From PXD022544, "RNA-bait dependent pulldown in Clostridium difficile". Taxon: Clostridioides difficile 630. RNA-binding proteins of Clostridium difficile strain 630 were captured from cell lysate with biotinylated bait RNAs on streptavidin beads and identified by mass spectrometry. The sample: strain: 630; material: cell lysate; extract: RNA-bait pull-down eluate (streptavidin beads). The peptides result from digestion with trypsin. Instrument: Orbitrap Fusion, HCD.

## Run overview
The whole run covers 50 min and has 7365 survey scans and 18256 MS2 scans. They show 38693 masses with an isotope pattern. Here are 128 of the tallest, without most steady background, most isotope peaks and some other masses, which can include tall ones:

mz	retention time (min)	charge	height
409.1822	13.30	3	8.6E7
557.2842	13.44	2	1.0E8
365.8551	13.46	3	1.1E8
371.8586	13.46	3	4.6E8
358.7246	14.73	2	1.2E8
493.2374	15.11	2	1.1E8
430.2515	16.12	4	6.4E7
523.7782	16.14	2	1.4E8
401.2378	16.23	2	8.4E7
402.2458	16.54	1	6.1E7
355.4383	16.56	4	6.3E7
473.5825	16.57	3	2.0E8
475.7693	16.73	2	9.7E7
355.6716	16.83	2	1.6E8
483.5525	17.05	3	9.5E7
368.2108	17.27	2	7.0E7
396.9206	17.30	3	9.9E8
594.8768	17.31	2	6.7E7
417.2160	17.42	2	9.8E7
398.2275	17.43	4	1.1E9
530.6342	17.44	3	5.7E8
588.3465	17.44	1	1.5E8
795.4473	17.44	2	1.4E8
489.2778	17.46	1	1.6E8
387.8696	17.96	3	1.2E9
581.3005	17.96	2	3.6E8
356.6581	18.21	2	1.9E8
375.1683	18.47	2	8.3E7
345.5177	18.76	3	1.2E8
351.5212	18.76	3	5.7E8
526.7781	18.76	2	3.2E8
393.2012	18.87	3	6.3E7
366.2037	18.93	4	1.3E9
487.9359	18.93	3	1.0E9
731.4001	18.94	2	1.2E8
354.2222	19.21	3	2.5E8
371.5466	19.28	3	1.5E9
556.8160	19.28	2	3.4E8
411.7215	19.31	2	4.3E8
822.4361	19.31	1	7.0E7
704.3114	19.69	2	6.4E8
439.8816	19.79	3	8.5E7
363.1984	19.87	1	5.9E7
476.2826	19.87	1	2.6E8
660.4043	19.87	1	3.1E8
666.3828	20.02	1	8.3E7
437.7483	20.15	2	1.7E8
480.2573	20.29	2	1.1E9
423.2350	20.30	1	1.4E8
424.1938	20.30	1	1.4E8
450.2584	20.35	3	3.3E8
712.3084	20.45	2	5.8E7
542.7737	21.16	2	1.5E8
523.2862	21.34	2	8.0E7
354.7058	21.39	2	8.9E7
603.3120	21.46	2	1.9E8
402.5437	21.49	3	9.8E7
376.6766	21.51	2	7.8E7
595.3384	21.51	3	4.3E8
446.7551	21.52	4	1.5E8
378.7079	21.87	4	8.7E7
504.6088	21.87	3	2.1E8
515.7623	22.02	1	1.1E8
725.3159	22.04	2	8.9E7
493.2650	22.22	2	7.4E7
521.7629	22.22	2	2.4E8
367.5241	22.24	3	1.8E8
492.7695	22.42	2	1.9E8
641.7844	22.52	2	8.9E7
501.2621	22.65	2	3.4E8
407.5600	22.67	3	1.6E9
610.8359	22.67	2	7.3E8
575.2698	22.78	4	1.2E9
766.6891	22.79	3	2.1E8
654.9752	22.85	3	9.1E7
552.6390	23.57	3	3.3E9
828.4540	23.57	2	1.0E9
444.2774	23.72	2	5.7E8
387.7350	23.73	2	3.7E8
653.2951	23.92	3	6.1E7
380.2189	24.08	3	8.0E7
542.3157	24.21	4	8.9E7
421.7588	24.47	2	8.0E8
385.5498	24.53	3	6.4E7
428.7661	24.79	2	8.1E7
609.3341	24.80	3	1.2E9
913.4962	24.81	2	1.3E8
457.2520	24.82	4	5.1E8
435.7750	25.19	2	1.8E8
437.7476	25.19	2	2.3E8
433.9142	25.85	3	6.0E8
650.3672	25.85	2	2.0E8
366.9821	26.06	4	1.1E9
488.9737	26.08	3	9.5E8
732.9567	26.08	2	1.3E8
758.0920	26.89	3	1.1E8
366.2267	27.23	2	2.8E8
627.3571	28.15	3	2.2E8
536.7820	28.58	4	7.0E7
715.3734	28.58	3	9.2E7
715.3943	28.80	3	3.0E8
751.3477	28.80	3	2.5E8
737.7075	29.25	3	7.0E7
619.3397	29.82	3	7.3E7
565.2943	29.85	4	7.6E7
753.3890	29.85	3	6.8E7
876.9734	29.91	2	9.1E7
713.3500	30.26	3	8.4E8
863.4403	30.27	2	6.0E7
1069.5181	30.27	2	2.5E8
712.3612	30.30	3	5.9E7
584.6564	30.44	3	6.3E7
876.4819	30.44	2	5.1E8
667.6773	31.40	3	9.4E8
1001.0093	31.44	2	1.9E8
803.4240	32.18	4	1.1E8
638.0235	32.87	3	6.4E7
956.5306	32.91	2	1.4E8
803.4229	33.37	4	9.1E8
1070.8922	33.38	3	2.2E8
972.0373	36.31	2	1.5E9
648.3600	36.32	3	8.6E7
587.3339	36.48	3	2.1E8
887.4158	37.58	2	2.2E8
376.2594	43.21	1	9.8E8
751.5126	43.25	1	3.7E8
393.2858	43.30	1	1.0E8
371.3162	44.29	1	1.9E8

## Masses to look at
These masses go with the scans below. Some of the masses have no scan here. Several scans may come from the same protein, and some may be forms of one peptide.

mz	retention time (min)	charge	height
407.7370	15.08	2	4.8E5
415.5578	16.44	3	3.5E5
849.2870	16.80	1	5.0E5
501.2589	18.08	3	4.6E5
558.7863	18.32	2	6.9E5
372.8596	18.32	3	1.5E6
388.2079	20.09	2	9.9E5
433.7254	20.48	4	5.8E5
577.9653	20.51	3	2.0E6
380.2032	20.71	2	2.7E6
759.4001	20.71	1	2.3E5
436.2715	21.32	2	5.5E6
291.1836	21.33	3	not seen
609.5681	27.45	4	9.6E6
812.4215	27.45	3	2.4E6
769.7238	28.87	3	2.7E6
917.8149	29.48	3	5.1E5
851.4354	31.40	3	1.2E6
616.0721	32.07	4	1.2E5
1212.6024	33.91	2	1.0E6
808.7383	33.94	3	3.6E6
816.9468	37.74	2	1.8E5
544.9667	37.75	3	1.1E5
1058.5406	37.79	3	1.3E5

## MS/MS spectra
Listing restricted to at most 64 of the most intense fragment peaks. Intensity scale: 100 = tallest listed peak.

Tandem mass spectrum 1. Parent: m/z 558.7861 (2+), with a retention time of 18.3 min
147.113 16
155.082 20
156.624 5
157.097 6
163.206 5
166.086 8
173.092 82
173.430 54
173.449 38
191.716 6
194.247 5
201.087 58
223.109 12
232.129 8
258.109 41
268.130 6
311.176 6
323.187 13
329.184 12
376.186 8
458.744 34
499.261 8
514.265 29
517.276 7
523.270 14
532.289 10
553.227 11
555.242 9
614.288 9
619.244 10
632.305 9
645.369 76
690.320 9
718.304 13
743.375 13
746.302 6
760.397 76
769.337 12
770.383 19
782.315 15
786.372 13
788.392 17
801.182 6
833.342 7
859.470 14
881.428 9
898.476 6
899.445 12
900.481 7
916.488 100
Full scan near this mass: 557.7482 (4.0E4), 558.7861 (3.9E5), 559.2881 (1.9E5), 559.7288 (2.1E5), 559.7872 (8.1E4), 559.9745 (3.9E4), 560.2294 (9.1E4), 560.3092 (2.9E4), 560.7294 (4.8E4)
Ion assignments: y1 = 147.113, y3 = 376.186, y4 = 532.289, y5 = 645.369, y5^2 = 323.187, y6 = 760.397, y7 = 859.470, y8 = 916.488, y8^2 = 458.744, y9^2 = 523.270, b2 = 201.087, b3 = 258.109, y4-18 = 514.265, y6-17 = 743.375, y8-18 = 898.476, y8-17 = 899.445, a2 = 173.092, int GV = 157.097, int DLRN = 499.261
Top candidate: AEGVDLRNDK (prob. 99%)
Source protein: Chaperone protein DnaK (dnaK, Q182E8)

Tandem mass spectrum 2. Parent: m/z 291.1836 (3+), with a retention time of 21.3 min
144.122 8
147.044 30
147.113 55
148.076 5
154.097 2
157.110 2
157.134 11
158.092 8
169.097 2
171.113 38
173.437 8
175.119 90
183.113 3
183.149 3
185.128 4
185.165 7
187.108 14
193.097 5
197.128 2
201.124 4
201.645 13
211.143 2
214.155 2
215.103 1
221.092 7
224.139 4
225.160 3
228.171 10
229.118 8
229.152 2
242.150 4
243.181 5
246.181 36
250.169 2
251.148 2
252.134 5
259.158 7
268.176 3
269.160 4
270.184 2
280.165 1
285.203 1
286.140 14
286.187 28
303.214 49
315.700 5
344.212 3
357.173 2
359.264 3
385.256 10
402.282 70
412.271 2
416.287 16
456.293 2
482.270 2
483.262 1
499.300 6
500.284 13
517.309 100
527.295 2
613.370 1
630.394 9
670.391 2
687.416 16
Ion assignments: y1 = 175.119, y2 = 303.214, y3 = 402.282, y3^2 = 201.645, y4 = 517.309, y4^2 = 259.158, y5 = 630.394, y5^2 = 315.700, y6 = 687.416, y6^2 = 344.212, b2 = 185.128, b3 = 242.150, y1-17 = 158.092, y2-18 = 285.203, y2-17 = 286.187, y3-17 = 385.256, y4-18 = 499.300, y4-17 = 500.284, y5-17 = 613.370, y6-17 = 670.391, b3-18 = 224.139, a2 = 157.134, a3 = 214.155, int GL = 171.113, int DV-28 = 187.108, int LD-28 = 201.124, int DV = 215.103, int VK = 228.171, int LD = 229.118, int GLD = 286.140
Top candidate: IAGLDVKR (prob. 99%)
Source protein: Chaperone protein DnaK (dnaK, Q182E8)

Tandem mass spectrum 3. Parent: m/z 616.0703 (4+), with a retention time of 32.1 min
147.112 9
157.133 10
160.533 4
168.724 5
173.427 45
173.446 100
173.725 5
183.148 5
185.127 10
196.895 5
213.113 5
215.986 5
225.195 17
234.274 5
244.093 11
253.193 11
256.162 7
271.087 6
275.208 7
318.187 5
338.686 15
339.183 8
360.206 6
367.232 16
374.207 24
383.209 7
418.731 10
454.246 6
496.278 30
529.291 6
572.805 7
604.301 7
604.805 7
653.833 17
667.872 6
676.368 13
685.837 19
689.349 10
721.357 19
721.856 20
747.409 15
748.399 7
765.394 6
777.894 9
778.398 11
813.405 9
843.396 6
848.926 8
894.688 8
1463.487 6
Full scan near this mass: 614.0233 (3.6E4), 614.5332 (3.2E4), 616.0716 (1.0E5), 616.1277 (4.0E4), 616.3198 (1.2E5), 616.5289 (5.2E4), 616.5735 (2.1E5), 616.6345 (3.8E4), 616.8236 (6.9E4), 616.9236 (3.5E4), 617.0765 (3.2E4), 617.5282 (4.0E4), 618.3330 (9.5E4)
Ion assignments: y1 = 147.112, y2 = 275.208, y10^2 = 604.301, y11^2 = 685.837, y12^2 = 721.357, y13^2 = 777.894, y14^2 = 813.405, y15^2 = 848.926, b2 = 253.193, b3 = 367.232, b4 = 496.278, y11-64^2 = 653.833, y12-64^2 = 689.349, b6-18 = 676.368, b7-18 = 747.409, b7-17 = 748.399, a2 = 225.195, y10^2 isotope = 604.805, y12^2 isotope = 721.856, y13^2 isotope = 778.398
Top candidate: (+26)-IINEPTAAALAYGM(ox)DKLDQEKK (prob. 85%); something unlisted (prob. 15%)
Source protein: Chaperone protein DnaK (dnaK, Q182E8)

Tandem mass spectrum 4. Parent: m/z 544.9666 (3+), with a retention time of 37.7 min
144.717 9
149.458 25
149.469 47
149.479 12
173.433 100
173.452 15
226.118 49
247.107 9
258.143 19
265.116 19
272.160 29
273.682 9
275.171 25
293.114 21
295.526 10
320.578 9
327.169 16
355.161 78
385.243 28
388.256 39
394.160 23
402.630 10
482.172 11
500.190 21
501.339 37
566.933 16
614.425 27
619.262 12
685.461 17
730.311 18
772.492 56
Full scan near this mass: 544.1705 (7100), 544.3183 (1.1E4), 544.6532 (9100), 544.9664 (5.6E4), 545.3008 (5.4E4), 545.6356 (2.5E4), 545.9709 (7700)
Ion assignments: y2 = 275.171, y3 = 388.256, y4 = 501.339, y5 = 614.425, y6 = 685.461, y7 = 772.492, b2 = 293.114, b3 = 394.160, y2-17 = 258.143, b6-18 = 730.311, a2 = 265.116, int ISA = 272.160, int TPQ = 327.169, int PQE = 355.161, int ISAI = 385.243
Top candidate: (ac)-SYTPQEISAIILQK (prob. 85%); something unlisted (prob. 15%)
Source protein: Chaperone protein DnaK (dnaK, Q182E8)

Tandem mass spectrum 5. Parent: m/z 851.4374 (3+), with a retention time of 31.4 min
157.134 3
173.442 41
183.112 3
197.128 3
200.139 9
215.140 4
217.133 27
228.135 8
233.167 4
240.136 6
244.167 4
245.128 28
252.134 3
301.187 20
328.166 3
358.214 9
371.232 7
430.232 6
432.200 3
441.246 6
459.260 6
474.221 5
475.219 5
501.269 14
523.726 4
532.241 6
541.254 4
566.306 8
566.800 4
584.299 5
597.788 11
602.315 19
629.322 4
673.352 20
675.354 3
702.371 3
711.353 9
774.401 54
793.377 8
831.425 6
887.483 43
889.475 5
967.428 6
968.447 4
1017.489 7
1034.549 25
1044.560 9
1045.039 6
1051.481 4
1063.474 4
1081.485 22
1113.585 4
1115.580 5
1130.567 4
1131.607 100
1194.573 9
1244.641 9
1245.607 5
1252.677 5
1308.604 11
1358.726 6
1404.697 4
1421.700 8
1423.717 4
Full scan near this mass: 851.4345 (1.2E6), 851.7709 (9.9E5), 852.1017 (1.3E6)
Ion assignments: y2 = 244.167, y3 = 301.187, y4 = 430.232, y5 = 501.269, y6 = 602.315, y7 = 673.352, y8 = 774.401, y9 = 887.483, y10 = 1034.549, y11 = 1131.607, y11^2 = 566.306, y13 = 1358.726, b3 = 371.232, b7 = 793.377, b9 = 967.428, b10 = 1081.485, b10^2 = 541.254, b11 = 1194.573, b11^2 = 597.788, b12 = 1308.604, b13 = 1421.700, b13^2 = 711.353, y6-18 = 584.299, y11-18 = 1113.585, b2-18 = 240.136, b6-17 = 629.322, b8-17^2 = 432.200, b9-18^2 = 475.219, b10-64 = 1017.489, b10-18 = 1063.474, b10-18^2 = 532.241, b11-64 = 1130.567, int IT-18 = 197.128, int NI-28 = 200.139, int IT = 215.140, int PF-28 = 217.133, int NI = 228.135, int PF = 245.128, int LPF = 358.214, int PFIT = 459.260
Top candidate: KELSSTM(ox)SSNINLPFITATAEGPK (prob. 99%)
Source protein: Chaperone protein DnaK (dnaK, Q182E8)

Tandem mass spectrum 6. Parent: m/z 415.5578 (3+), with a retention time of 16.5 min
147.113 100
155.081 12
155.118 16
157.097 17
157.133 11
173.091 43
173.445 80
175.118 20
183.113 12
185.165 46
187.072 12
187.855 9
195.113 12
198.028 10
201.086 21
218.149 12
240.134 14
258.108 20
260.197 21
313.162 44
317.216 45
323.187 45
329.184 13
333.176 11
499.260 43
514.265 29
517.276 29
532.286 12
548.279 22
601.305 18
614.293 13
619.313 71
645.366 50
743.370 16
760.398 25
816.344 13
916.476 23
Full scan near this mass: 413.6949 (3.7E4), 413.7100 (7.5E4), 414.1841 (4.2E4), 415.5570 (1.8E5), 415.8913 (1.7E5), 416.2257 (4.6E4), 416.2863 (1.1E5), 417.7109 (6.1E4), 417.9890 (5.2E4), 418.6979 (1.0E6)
Relative to scan 1, the neutral mass is about 128.09 Da heavier. Shared peaks include scan 1's y1, y4, y5, y5^2, y6 and y8. Shifted by that mass: scan 1's b2 to 329.184 (b3 here).
Ion assignments: y1 = 147.113, y4 = 532.286, y5 = 645.366, y5^2 = 323.187, y6 = 760.398, y8 = 916.476, b3 = 329.184, y4-18 = 514.265, y6-17 = 743.370, b2-17 = 183.113, int AEG = 258.108, int DLRN = 499.260
Top candidate: KAEGVDLRNDK (prob. 85%); something unlisted (prob. 15%)
Source protein: Chaperone protein DnaK (dnaK, Q182E8)

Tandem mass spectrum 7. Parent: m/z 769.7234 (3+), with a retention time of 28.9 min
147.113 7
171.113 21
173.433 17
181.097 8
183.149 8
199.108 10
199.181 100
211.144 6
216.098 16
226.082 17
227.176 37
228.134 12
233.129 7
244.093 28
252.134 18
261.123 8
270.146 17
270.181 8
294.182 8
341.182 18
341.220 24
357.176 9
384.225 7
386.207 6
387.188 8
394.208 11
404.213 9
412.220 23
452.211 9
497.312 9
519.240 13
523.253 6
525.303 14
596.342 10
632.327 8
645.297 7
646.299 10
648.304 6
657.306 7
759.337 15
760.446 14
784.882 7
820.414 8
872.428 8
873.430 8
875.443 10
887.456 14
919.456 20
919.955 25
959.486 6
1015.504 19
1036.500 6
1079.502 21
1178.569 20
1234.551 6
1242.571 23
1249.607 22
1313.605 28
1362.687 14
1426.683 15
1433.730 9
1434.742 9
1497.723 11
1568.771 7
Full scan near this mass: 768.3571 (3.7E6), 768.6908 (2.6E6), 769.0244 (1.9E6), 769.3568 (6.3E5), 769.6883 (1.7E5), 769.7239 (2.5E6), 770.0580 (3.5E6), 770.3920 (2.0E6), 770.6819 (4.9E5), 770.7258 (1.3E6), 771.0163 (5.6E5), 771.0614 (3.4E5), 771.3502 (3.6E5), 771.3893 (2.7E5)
Ion assignments: y1 = 147.113, y3 = 404.213, y4 = 519.240, y5 = 632.327, y7 = 875.443, y9 = 1079.502, y10 = 1242.571, y11 = 1313.605, y11^2 = 657.306, y12 = 1426.683, y13 = 1497.723, y14 = 1568.771, y14^2 = 784.882, y15^2 = 820.414, y17^2 = 919.456, b2 = 227.176, b3 = 341.220, y3-18 = 386.207, y3-17 = 387.188, y9-64 = 1015.504, y10-64 = 1178.569, y11-64 = 1249.607, y11-18^2 = 648.304, y12-64 = 1362.687, y13-64 = 1433.730, y17-64^2 = 887.456, a2 = 199.181, int PT-28 = 171.113, int PT-18 = 181.097, int PT = 199.108, int NE-28 = 216.098, int NE-18 = 226.082, int IN = 228.134, int NE = 244.093, int PTA-18 = 252.134, int PTA = 270.146, int PTAA = 341.182, int INE = 357.176, int PTAAA = 412.220, int PTAAAL = 525.303, y17^2 isotope = 919.955, y13-64 isotope = 1434.742
Top candidate: IINEPTAAALAYGM(ox)DKLDQEK (prob. 99%)
Source protein: Chaperone protein DnaK (dnaK, Q182E8)

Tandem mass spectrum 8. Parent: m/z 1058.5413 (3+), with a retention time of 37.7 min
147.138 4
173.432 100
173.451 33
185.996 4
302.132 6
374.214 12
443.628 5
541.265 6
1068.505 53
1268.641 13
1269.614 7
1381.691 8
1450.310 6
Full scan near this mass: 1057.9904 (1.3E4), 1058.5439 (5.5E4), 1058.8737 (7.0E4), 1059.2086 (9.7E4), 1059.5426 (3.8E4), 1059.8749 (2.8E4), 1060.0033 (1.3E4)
Ion assignments: y3 = 374.214, y9 = 1068.505, y11 = 1268.641, y12 = 1381.691, int TEA = 302.132
Top candidate: LKSDAESYLGQTVTEAVITVPAYFTDAQR (prob. 60%); something unlisted (prob. 40%)
Source protein: Chaperone protein DnaK (dnaK, Q182E8), if the peptide is right

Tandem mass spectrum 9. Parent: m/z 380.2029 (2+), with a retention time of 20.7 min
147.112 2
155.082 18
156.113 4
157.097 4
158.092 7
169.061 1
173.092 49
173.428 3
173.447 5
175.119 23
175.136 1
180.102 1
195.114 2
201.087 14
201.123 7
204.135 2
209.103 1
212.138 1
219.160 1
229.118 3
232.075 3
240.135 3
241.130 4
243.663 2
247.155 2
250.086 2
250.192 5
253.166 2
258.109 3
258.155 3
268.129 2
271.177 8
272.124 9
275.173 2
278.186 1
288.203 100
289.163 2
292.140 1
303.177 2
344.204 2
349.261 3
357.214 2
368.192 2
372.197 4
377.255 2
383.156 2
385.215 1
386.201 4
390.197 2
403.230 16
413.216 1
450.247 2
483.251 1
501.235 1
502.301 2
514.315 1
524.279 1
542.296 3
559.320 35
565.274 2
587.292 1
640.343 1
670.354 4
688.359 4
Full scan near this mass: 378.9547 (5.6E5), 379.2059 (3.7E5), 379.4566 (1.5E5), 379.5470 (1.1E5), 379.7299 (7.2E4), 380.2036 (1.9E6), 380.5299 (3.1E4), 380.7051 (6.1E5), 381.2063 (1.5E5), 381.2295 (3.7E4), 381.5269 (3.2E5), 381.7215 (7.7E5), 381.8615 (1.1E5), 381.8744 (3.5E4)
Relative to scan 1, the neutral mass is about 357.17 Da lighter. Recurring here: that scan's b2 and b3. Shifted by that mass: that scan's y4 to 175.119 (y1 here), y5 to 288.203 (y2 here), y6 to 403.230 (y3 here), y7 to 502.301 (y4 here), y8 to 559.320 (y5 here).
Ion assignments: y1 = 175.119, y2 = 288.203, y3 = 403.230, y4 = 502.301, y5 = 559.320, y6 = 688.359, b2 = 201.087, b3 = 258.109, y1-17 = 158.092, y2-17 = 271.177, y3-18 = 385.215, y3-17 = 386.201, y5-17 = 542.296, y6-18 = 670.354, a2 = 173.092, int GV = 157.097, int DL-28 = 201.123, int DL = 229.118, int GVD = 272.124
Top candidate: AEGVDLR (prob. 99%)
Source protein: Chaperone protein DnaK (dnaK, Q182E8)
Likely co-fragmented peptide: TRNIGIM(ox)AHIDAGK (4+, m/z 378.95): y1 = 147.112, y2 = 204.135, b2 = 258.155, y3 = 275.173, b3 = 372.197, y4 = 390.197, y6 = 640.343

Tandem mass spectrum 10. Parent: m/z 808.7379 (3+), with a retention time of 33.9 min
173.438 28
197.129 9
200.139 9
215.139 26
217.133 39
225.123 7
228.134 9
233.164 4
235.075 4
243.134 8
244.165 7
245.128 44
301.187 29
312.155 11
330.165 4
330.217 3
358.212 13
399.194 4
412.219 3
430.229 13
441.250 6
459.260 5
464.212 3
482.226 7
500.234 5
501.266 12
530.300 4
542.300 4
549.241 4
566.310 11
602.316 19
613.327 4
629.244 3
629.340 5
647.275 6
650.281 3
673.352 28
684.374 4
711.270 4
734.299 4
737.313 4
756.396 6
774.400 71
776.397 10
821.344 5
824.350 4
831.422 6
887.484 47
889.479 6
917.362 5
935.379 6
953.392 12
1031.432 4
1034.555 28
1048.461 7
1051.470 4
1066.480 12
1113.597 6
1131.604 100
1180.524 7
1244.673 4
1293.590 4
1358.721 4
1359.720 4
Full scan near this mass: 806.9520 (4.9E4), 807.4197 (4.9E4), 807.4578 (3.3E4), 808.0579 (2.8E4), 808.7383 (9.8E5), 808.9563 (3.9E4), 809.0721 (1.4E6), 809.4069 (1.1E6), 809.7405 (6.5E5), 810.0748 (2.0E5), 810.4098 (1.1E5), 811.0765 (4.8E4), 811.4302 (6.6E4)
Against scan 5, the neutral mass is about 128.10 Da lighter. Shared peaks include scan 5's y6, y7, y8, y9, y10, y11, y11^2 and y13. Moved by the same mass: that scan's b3 to 243.134 (b2 here), b10 to 953.392 (b9 here), b11 to 1066.480 (b10 here), b12 to 1180.524 (b11 here), b13 to 1293.590 (b12 here).
Ion assignments: y2 = 244.165, y3 = 301.187, y4 = 430.229, y5 = 501.266, y6 = 602.316, y7 = 673.352, y8 = 774.400, y9 = 887.484, y10 = 1034.555, y11 = 1131.604, y11^2 = 566.310, y12 = 1244.673, y13 = 1358.721, b2 = 243.134, b3 = 330.165, b9 = 953.392, b10 = 1066.480, b11 = 1180.524, b12 = 1293.590, y4-18 = 412.219, y8-18 = 756.396, y11-18 = 1113.597, b2-18 = 225.123, b3-18 = 312.155, b4-18 = 399.194, b5-18 = 500.234, b6-18 = 647.275, b7-18 = 734.299, b8-18 = 821.344, b9-18 = 935.379, b10-18 = 1048.461, a2 = 215.139, int NI-28 = 200.139, int PF-28 = 217.133, int NI = 228.134, int M(ox)S = 235.075, int PF = 245.128, int LPF = 358.212, int PFIT = 459.260, int PFITA = 530.300, y13 isotope = 1359.720
Top candidate: ELSSTM(ox)SSNINLPFITATAEGPK (prob. 99%)
Source protein: Chaperone protein DnaK (dnaK, Q182E8)

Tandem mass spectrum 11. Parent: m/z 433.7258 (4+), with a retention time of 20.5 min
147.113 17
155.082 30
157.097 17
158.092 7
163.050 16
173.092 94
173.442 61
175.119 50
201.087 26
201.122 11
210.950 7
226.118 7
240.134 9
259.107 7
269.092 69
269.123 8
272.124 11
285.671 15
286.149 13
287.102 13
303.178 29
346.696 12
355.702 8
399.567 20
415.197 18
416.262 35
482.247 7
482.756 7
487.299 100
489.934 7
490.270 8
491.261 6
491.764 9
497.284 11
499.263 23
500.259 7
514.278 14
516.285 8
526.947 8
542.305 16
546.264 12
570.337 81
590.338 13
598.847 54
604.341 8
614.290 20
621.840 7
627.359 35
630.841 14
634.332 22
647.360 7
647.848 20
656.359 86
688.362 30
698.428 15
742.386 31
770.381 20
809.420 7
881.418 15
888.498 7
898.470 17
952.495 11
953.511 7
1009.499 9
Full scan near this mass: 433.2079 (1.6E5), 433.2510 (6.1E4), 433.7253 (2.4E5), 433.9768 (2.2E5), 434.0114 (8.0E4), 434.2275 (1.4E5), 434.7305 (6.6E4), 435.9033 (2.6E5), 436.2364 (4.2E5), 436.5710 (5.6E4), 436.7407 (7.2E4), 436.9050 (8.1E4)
Ion assignments: y1 = 175.119, y2 = 303.178, y3 = 416.262, y4 = 487.299, y5 = 634.332, y10^2 = 630.841, y11^2 = 688.362, b2 = 201.087, y1-17 = 158.092, y2-17 = 286.149, y5-64 = 570.337, y6-64 = 698.428, y10-64^2 = 598.847, y10-18^2 = 621.840, y11-64^2 = 656.359, b11-18^2 = 614.290, b14-18^2 = 770.381, a2 = 173.092, int GVD = 272.124, int DLRN = 499.263
Top candidate: AEGVDLRNDKM(ox)ALQR (prob. 99%)
Source protein: Chaperone protein DnaK (dnaK, Q182E8)

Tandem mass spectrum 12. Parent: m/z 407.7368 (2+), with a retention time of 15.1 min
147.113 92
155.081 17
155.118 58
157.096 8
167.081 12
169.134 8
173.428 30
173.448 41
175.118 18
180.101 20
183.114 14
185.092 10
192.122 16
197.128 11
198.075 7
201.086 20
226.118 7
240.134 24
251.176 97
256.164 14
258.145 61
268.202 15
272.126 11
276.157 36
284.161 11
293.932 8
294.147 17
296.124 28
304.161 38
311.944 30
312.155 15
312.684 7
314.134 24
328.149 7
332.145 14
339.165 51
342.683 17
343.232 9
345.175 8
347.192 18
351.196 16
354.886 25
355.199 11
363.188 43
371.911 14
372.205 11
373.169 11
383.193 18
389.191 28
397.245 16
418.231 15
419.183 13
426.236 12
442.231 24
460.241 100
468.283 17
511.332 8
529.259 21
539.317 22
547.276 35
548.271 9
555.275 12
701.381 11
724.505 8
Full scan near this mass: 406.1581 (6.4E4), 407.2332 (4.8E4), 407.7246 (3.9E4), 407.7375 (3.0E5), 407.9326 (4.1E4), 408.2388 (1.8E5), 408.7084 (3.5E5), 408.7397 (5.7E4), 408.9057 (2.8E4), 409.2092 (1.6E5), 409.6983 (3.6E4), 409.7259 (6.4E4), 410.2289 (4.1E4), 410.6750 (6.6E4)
Ion assignments: -
Top candidate: no reliable match

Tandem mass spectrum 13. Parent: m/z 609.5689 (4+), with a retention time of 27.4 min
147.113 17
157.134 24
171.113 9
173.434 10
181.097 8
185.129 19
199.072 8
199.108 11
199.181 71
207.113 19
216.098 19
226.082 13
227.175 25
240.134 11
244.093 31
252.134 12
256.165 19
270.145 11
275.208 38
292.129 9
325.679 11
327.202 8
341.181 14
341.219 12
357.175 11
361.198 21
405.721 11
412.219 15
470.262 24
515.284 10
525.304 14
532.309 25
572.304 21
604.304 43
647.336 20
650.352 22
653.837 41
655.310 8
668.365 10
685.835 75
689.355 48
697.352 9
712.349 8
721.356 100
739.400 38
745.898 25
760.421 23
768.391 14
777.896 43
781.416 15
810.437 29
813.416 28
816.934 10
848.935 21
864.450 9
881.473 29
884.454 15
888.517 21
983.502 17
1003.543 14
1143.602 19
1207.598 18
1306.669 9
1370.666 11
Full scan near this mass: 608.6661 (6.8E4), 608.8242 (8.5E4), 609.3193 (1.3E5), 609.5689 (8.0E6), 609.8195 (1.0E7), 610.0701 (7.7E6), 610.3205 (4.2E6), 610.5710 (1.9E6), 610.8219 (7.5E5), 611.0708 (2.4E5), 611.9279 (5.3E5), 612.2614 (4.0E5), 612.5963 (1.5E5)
Against scan 3, the neutral mass is about 26.01 Da lighter. Recurring here: that scan's y1, y2, y10^2, y11^2, y12^2, y13^2, y14^2 and y15^2. Shifted by that mass: that scan's b3 to 341.219, b4 to 470.262.
Ion assignments: y1 = 147.113, y2 = 275.208, y4 = 532.309, y5 = 647.336, y6 = 760.421, y7 = 888.517, y8 = 1003.543, y10 = 1207.598, y10^2 = 604.304, y11 = 1370.666, y11^2 = 685.835, y12^2 = 721.356, y13^2 = 777.896, y14^2 = 813.416, y15^2 = 848.935, y16^2 = 884.454, y18^2 = 983.502, b2 = 227.175, b3 = 341.219, b4 = 470.262, b6 = 668.365, b7 = 739.400, b8 = 810.437, b9 = 881.473, y4-17 = 515.284, y10-64 = 1143.602, y10-64^2 = 572.304, y11-64 = 1306.669, y11-64^2 = 653.837, y12-64^2 = 689.355, y12-18^2 = 712.349, y13-64^2 = 745.898, y14-64^2 = 781.416, y15-64^2 = 816.934, b6-18 = 650.352, b9-17 = 864.450, a2 = 199.181, int AL-28 = 157.134, int PT-28 = 171.113, int PT-18 = 181.097, int AL = 185.129, int PT = 199.108, int NE-28 = 216.098, int NE-18 = 226.082, int NE = 244.093, int PTA-18 = 252.134, int AAL = 256.165, int PTA = 270.145, int AYG = 292.129, int AAAL = 327.202, int PTAA = 341.181, int INE = 357.175, int PTAAA = 412.219, int PTAAAL = 525.304
Top candidate: IINEPTAAALAYGM(ox)DKLDQEKK (prob. 99%)
Source protein: Chaperone protein DnaK (dnaK, Q182E8)

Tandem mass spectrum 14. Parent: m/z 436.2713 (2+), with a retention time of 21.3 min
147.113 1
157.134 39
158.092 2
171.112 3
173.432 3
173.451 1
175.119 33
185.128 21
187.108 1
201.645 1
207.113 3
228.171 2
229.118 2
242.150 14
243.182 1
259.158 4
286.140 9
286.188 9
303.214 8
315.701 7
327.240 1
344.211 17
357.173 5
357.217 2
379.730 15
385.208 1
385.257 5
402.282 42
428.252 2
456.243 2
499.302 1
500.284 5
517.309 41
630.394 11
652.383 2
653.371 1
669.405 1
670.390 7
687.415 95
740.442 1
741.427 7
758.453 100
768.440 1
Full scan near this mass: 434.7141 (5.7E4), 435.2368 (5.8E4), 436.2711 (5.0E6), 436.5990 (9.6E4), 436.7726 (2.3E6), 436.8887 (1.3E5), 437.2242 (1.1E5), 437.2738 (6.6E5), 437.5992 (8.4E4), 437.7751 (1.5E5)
Same neutral mass as scan 2, in a different charge state and at about the same time. The peaks in common include scan 2's y2, y3, y4, y4^2, y5, y5^2, y6 and y6^2.
Ion assignments: y1 = 175.119, y2 = 303.214, y3 = 402.282, y4 = 517.309, y4^2 = 259.158, y5 = 630.394, y5^2 = 315.701, y6 = 687.415, y6^2 = 344.211, y7 = 758.453, y7^2 = 379.730, b2 = 185.128, b3 = 242.150, y1-17 = 158.092, y2-17 = 286.188, y3-17 = 385.257, y4-18 = 499.302, y4-17 = 500.284, y6-18 = 669.405, y6-17 = 670.390, y7-18 = 740.442, y7-17 = 741.427, a2 = 157.134, int GL = 171.112, int VK = 228.171, int LD = 229.118, int GLD = 286.140, int GLDV = 385.208
Top candidate: IAGLDVKR (prob. 99%)
Source protein: Chaperone protein DnaK (dnaK, Q182E8)

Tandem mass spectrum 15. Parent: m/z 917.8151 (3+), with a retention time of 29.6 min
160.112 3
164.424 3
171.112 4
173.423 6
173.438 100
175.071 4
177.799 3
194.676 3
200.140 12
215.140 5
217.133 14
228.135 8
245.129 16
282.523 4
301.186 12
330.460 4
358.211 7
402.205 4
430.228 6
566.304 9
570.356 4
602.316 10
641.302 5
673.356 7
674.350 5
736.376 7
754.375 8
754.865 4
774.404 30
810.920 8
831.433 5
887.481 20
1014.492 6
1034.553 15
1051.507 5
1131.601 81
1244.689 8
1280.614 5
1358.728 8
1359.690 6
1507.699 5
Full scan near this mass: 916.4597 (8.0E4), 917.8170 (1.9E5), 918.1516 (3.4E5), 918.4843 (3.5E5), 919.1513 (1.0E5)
Against scan 5, the neutral mass is about 199.13 Da heavier. Shared peaks include scan 5's y6, y7, y8, y9, y10, y11, y11^2 and y13. Shifted by that mass, divided by the ion's charge: that scan's b3 to 570.356 (b5 here), b10 to 1280.614 (b12 here), b13^2 to 810.920 (b15^2 here).
Ion assignments: y3 = 301.186, y4 = 430.228, y6 = 602.316, y7 = 673.356, y8 = 774.404, y9 = 887.481, y10 = 1034.553, y11 = 1131.601, y11^2 = 566.304, y12 = 1244.689, y13 = 1358.728, b2 = 200.140, b5 = 570.356, b12 = 1280.614, b14^2 = 754.375, b15^2 = 810.920, int SS = 175.071, int IT = 215.140, int PF-28 = 217.133, int NI = 228.135, int PF = 245.129, int LPF = 358.211
Top candidate: AKKELSSTM(ox)SSNINLPFITATAEGPK (prob. 99%)
Source protein: Chaperone protein DnaK (dnaK, Q182E8)

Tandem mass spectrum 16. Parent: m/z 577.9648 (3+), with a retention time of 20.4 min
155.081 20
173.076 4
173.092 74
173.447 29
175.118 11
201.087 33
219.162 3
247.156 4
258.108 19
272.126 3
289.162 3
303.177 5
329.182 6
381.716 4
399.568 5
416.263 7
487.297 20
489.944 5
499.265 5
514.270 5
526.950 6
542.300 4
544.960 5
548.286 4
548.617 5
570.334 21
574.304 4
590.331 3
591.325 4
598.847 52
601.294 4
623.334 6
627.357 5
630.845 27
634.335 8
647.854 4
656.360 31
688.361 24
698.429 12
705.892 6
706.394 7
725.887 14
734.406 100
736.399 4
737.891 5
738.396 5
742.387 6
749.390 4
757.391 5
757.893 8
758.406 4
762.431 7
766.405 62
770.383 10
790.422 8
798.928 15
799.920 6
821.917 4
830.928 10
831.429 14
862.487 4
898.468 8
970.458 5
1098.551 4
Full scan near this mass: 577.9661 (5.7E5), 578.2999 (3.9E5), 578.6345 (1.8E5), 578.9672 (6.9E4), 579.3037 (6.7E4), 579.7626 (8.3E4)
The same neutral mass as scan 11, in a different charge state and at about the same time. Shared peaks include scan 11's b2, y1, y2, y3, y4, y5, y10^2 and y11^2.
Ion assignments: y1 = 175.118, y2 = 303.177, y3 = 416.263, y4 = 487.297, y5 = 634.335, y6 = 762.431, y6^2 = 381.716, y9^2 = 574.304, y10^2 = 630.845, y11^2 = 688.361, y12^2 = 737.891, y13^2 = 766.405, y14^2 = 830.928, b2 = 201.087, b3 = 258.108, b9 = 970.458, b10 = 1098.551, y5-64 = 570.334, y6-64 = 698.429, y9-64^2 = 542.300, y10-64^2 = 598.847, y11-64^2 = 656.360, y12-64^2 = 705.892, y13-64^2 = 734.406, y13-18^2 = 757.391, y13-17^2 = 757.893, y14-64^2 = 798.928, y14-18^2 = 821.917, b14-18^2 = 770.383, a2 = 173.092, int GVD = 272.126, int DLRN = 499.265, int RNDK = 514.270, y12-64^2 isotope = 706.394, y12^2 isotope = 738.396, y14^2 isotope = 831.429
Top candidate: AEGVDLRNDKM(ox)ALQR (prob. 99%)
Source protein: Chaperone protein DnaK (dnaK, Q182E8)

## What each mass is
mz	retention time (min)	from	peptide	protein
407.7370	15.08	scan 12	unknown	-
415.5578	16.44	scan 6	KAEGVDLRNDK	dnaK
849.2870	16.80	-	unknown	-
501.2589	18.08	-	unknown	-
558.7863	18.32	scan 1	AEGVDLRNDK	dnaK
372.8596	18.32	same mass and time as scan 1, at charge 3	AEGVDLRNDK	dnaK
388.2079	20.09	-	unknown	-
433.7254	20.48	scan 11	AEGVDLRNDKM(ox)ALQR	dnaK
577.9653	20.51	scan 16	AEGVDLRNDKM(ox)ALQR	dnaK
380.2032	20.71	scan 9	AEGVDLR	dnaK
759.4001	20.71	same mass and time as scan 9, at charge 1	AEGVDLR	dnaK
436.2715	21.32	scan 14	IAGLDVKR	dnaK
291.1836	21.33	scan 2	IAGLDVKR	dnaK
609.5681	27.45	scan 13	IINEPTAAALAYGM(ox)DKLDQEKK	dnaK
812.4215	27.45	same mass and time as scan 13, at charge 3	IINEPTAAALAYGM(ox)DKLDQEKK	dnaK
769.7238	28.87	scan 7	IINEPTAAALAYGM(ox)DKLDQEK	dnaK
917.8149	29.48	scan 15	AKKELSSTM(ox)SSNINLPFITATAEGPK	dnaK
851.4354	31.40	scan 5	KELSSTM(ox)SSNINLPFITATAEGPK	dnaK
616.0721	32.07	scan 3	(+26)-IINEPTAAALAYGM(ox)DKLDQEKK	dnaK
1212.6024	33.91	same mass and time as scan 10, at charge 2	ELSSTM(ox)SSNINLPFITATAEGPK	dnaK
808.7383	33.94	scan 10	ELSSTM(ox)SSNINLPFITATAEGPK	dnaK
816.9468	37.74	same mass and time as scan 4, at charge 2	(ac)-SYTPQEISAIILQK	dnaK
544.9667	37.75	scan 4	(ac)-SYTPQEISAIILQK	dnaK
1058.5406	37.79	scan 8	LKSDAESYLGQTVTEAVITVPAYFTDAQR (uncertain)	dnaK, if the peptide is right

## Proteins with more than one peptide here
- Scans 1, 2, 3, 4, 5, 6, 7, 9, 10, 11, 13, 14, 15 and 16: 11 peptides of Chaperone protein DnaK (dnaK, Q182E8). These scans cover residues 85-98, 136-165, 218-233 and 241-266 of its 615 residues. Scan 8 may belong here too.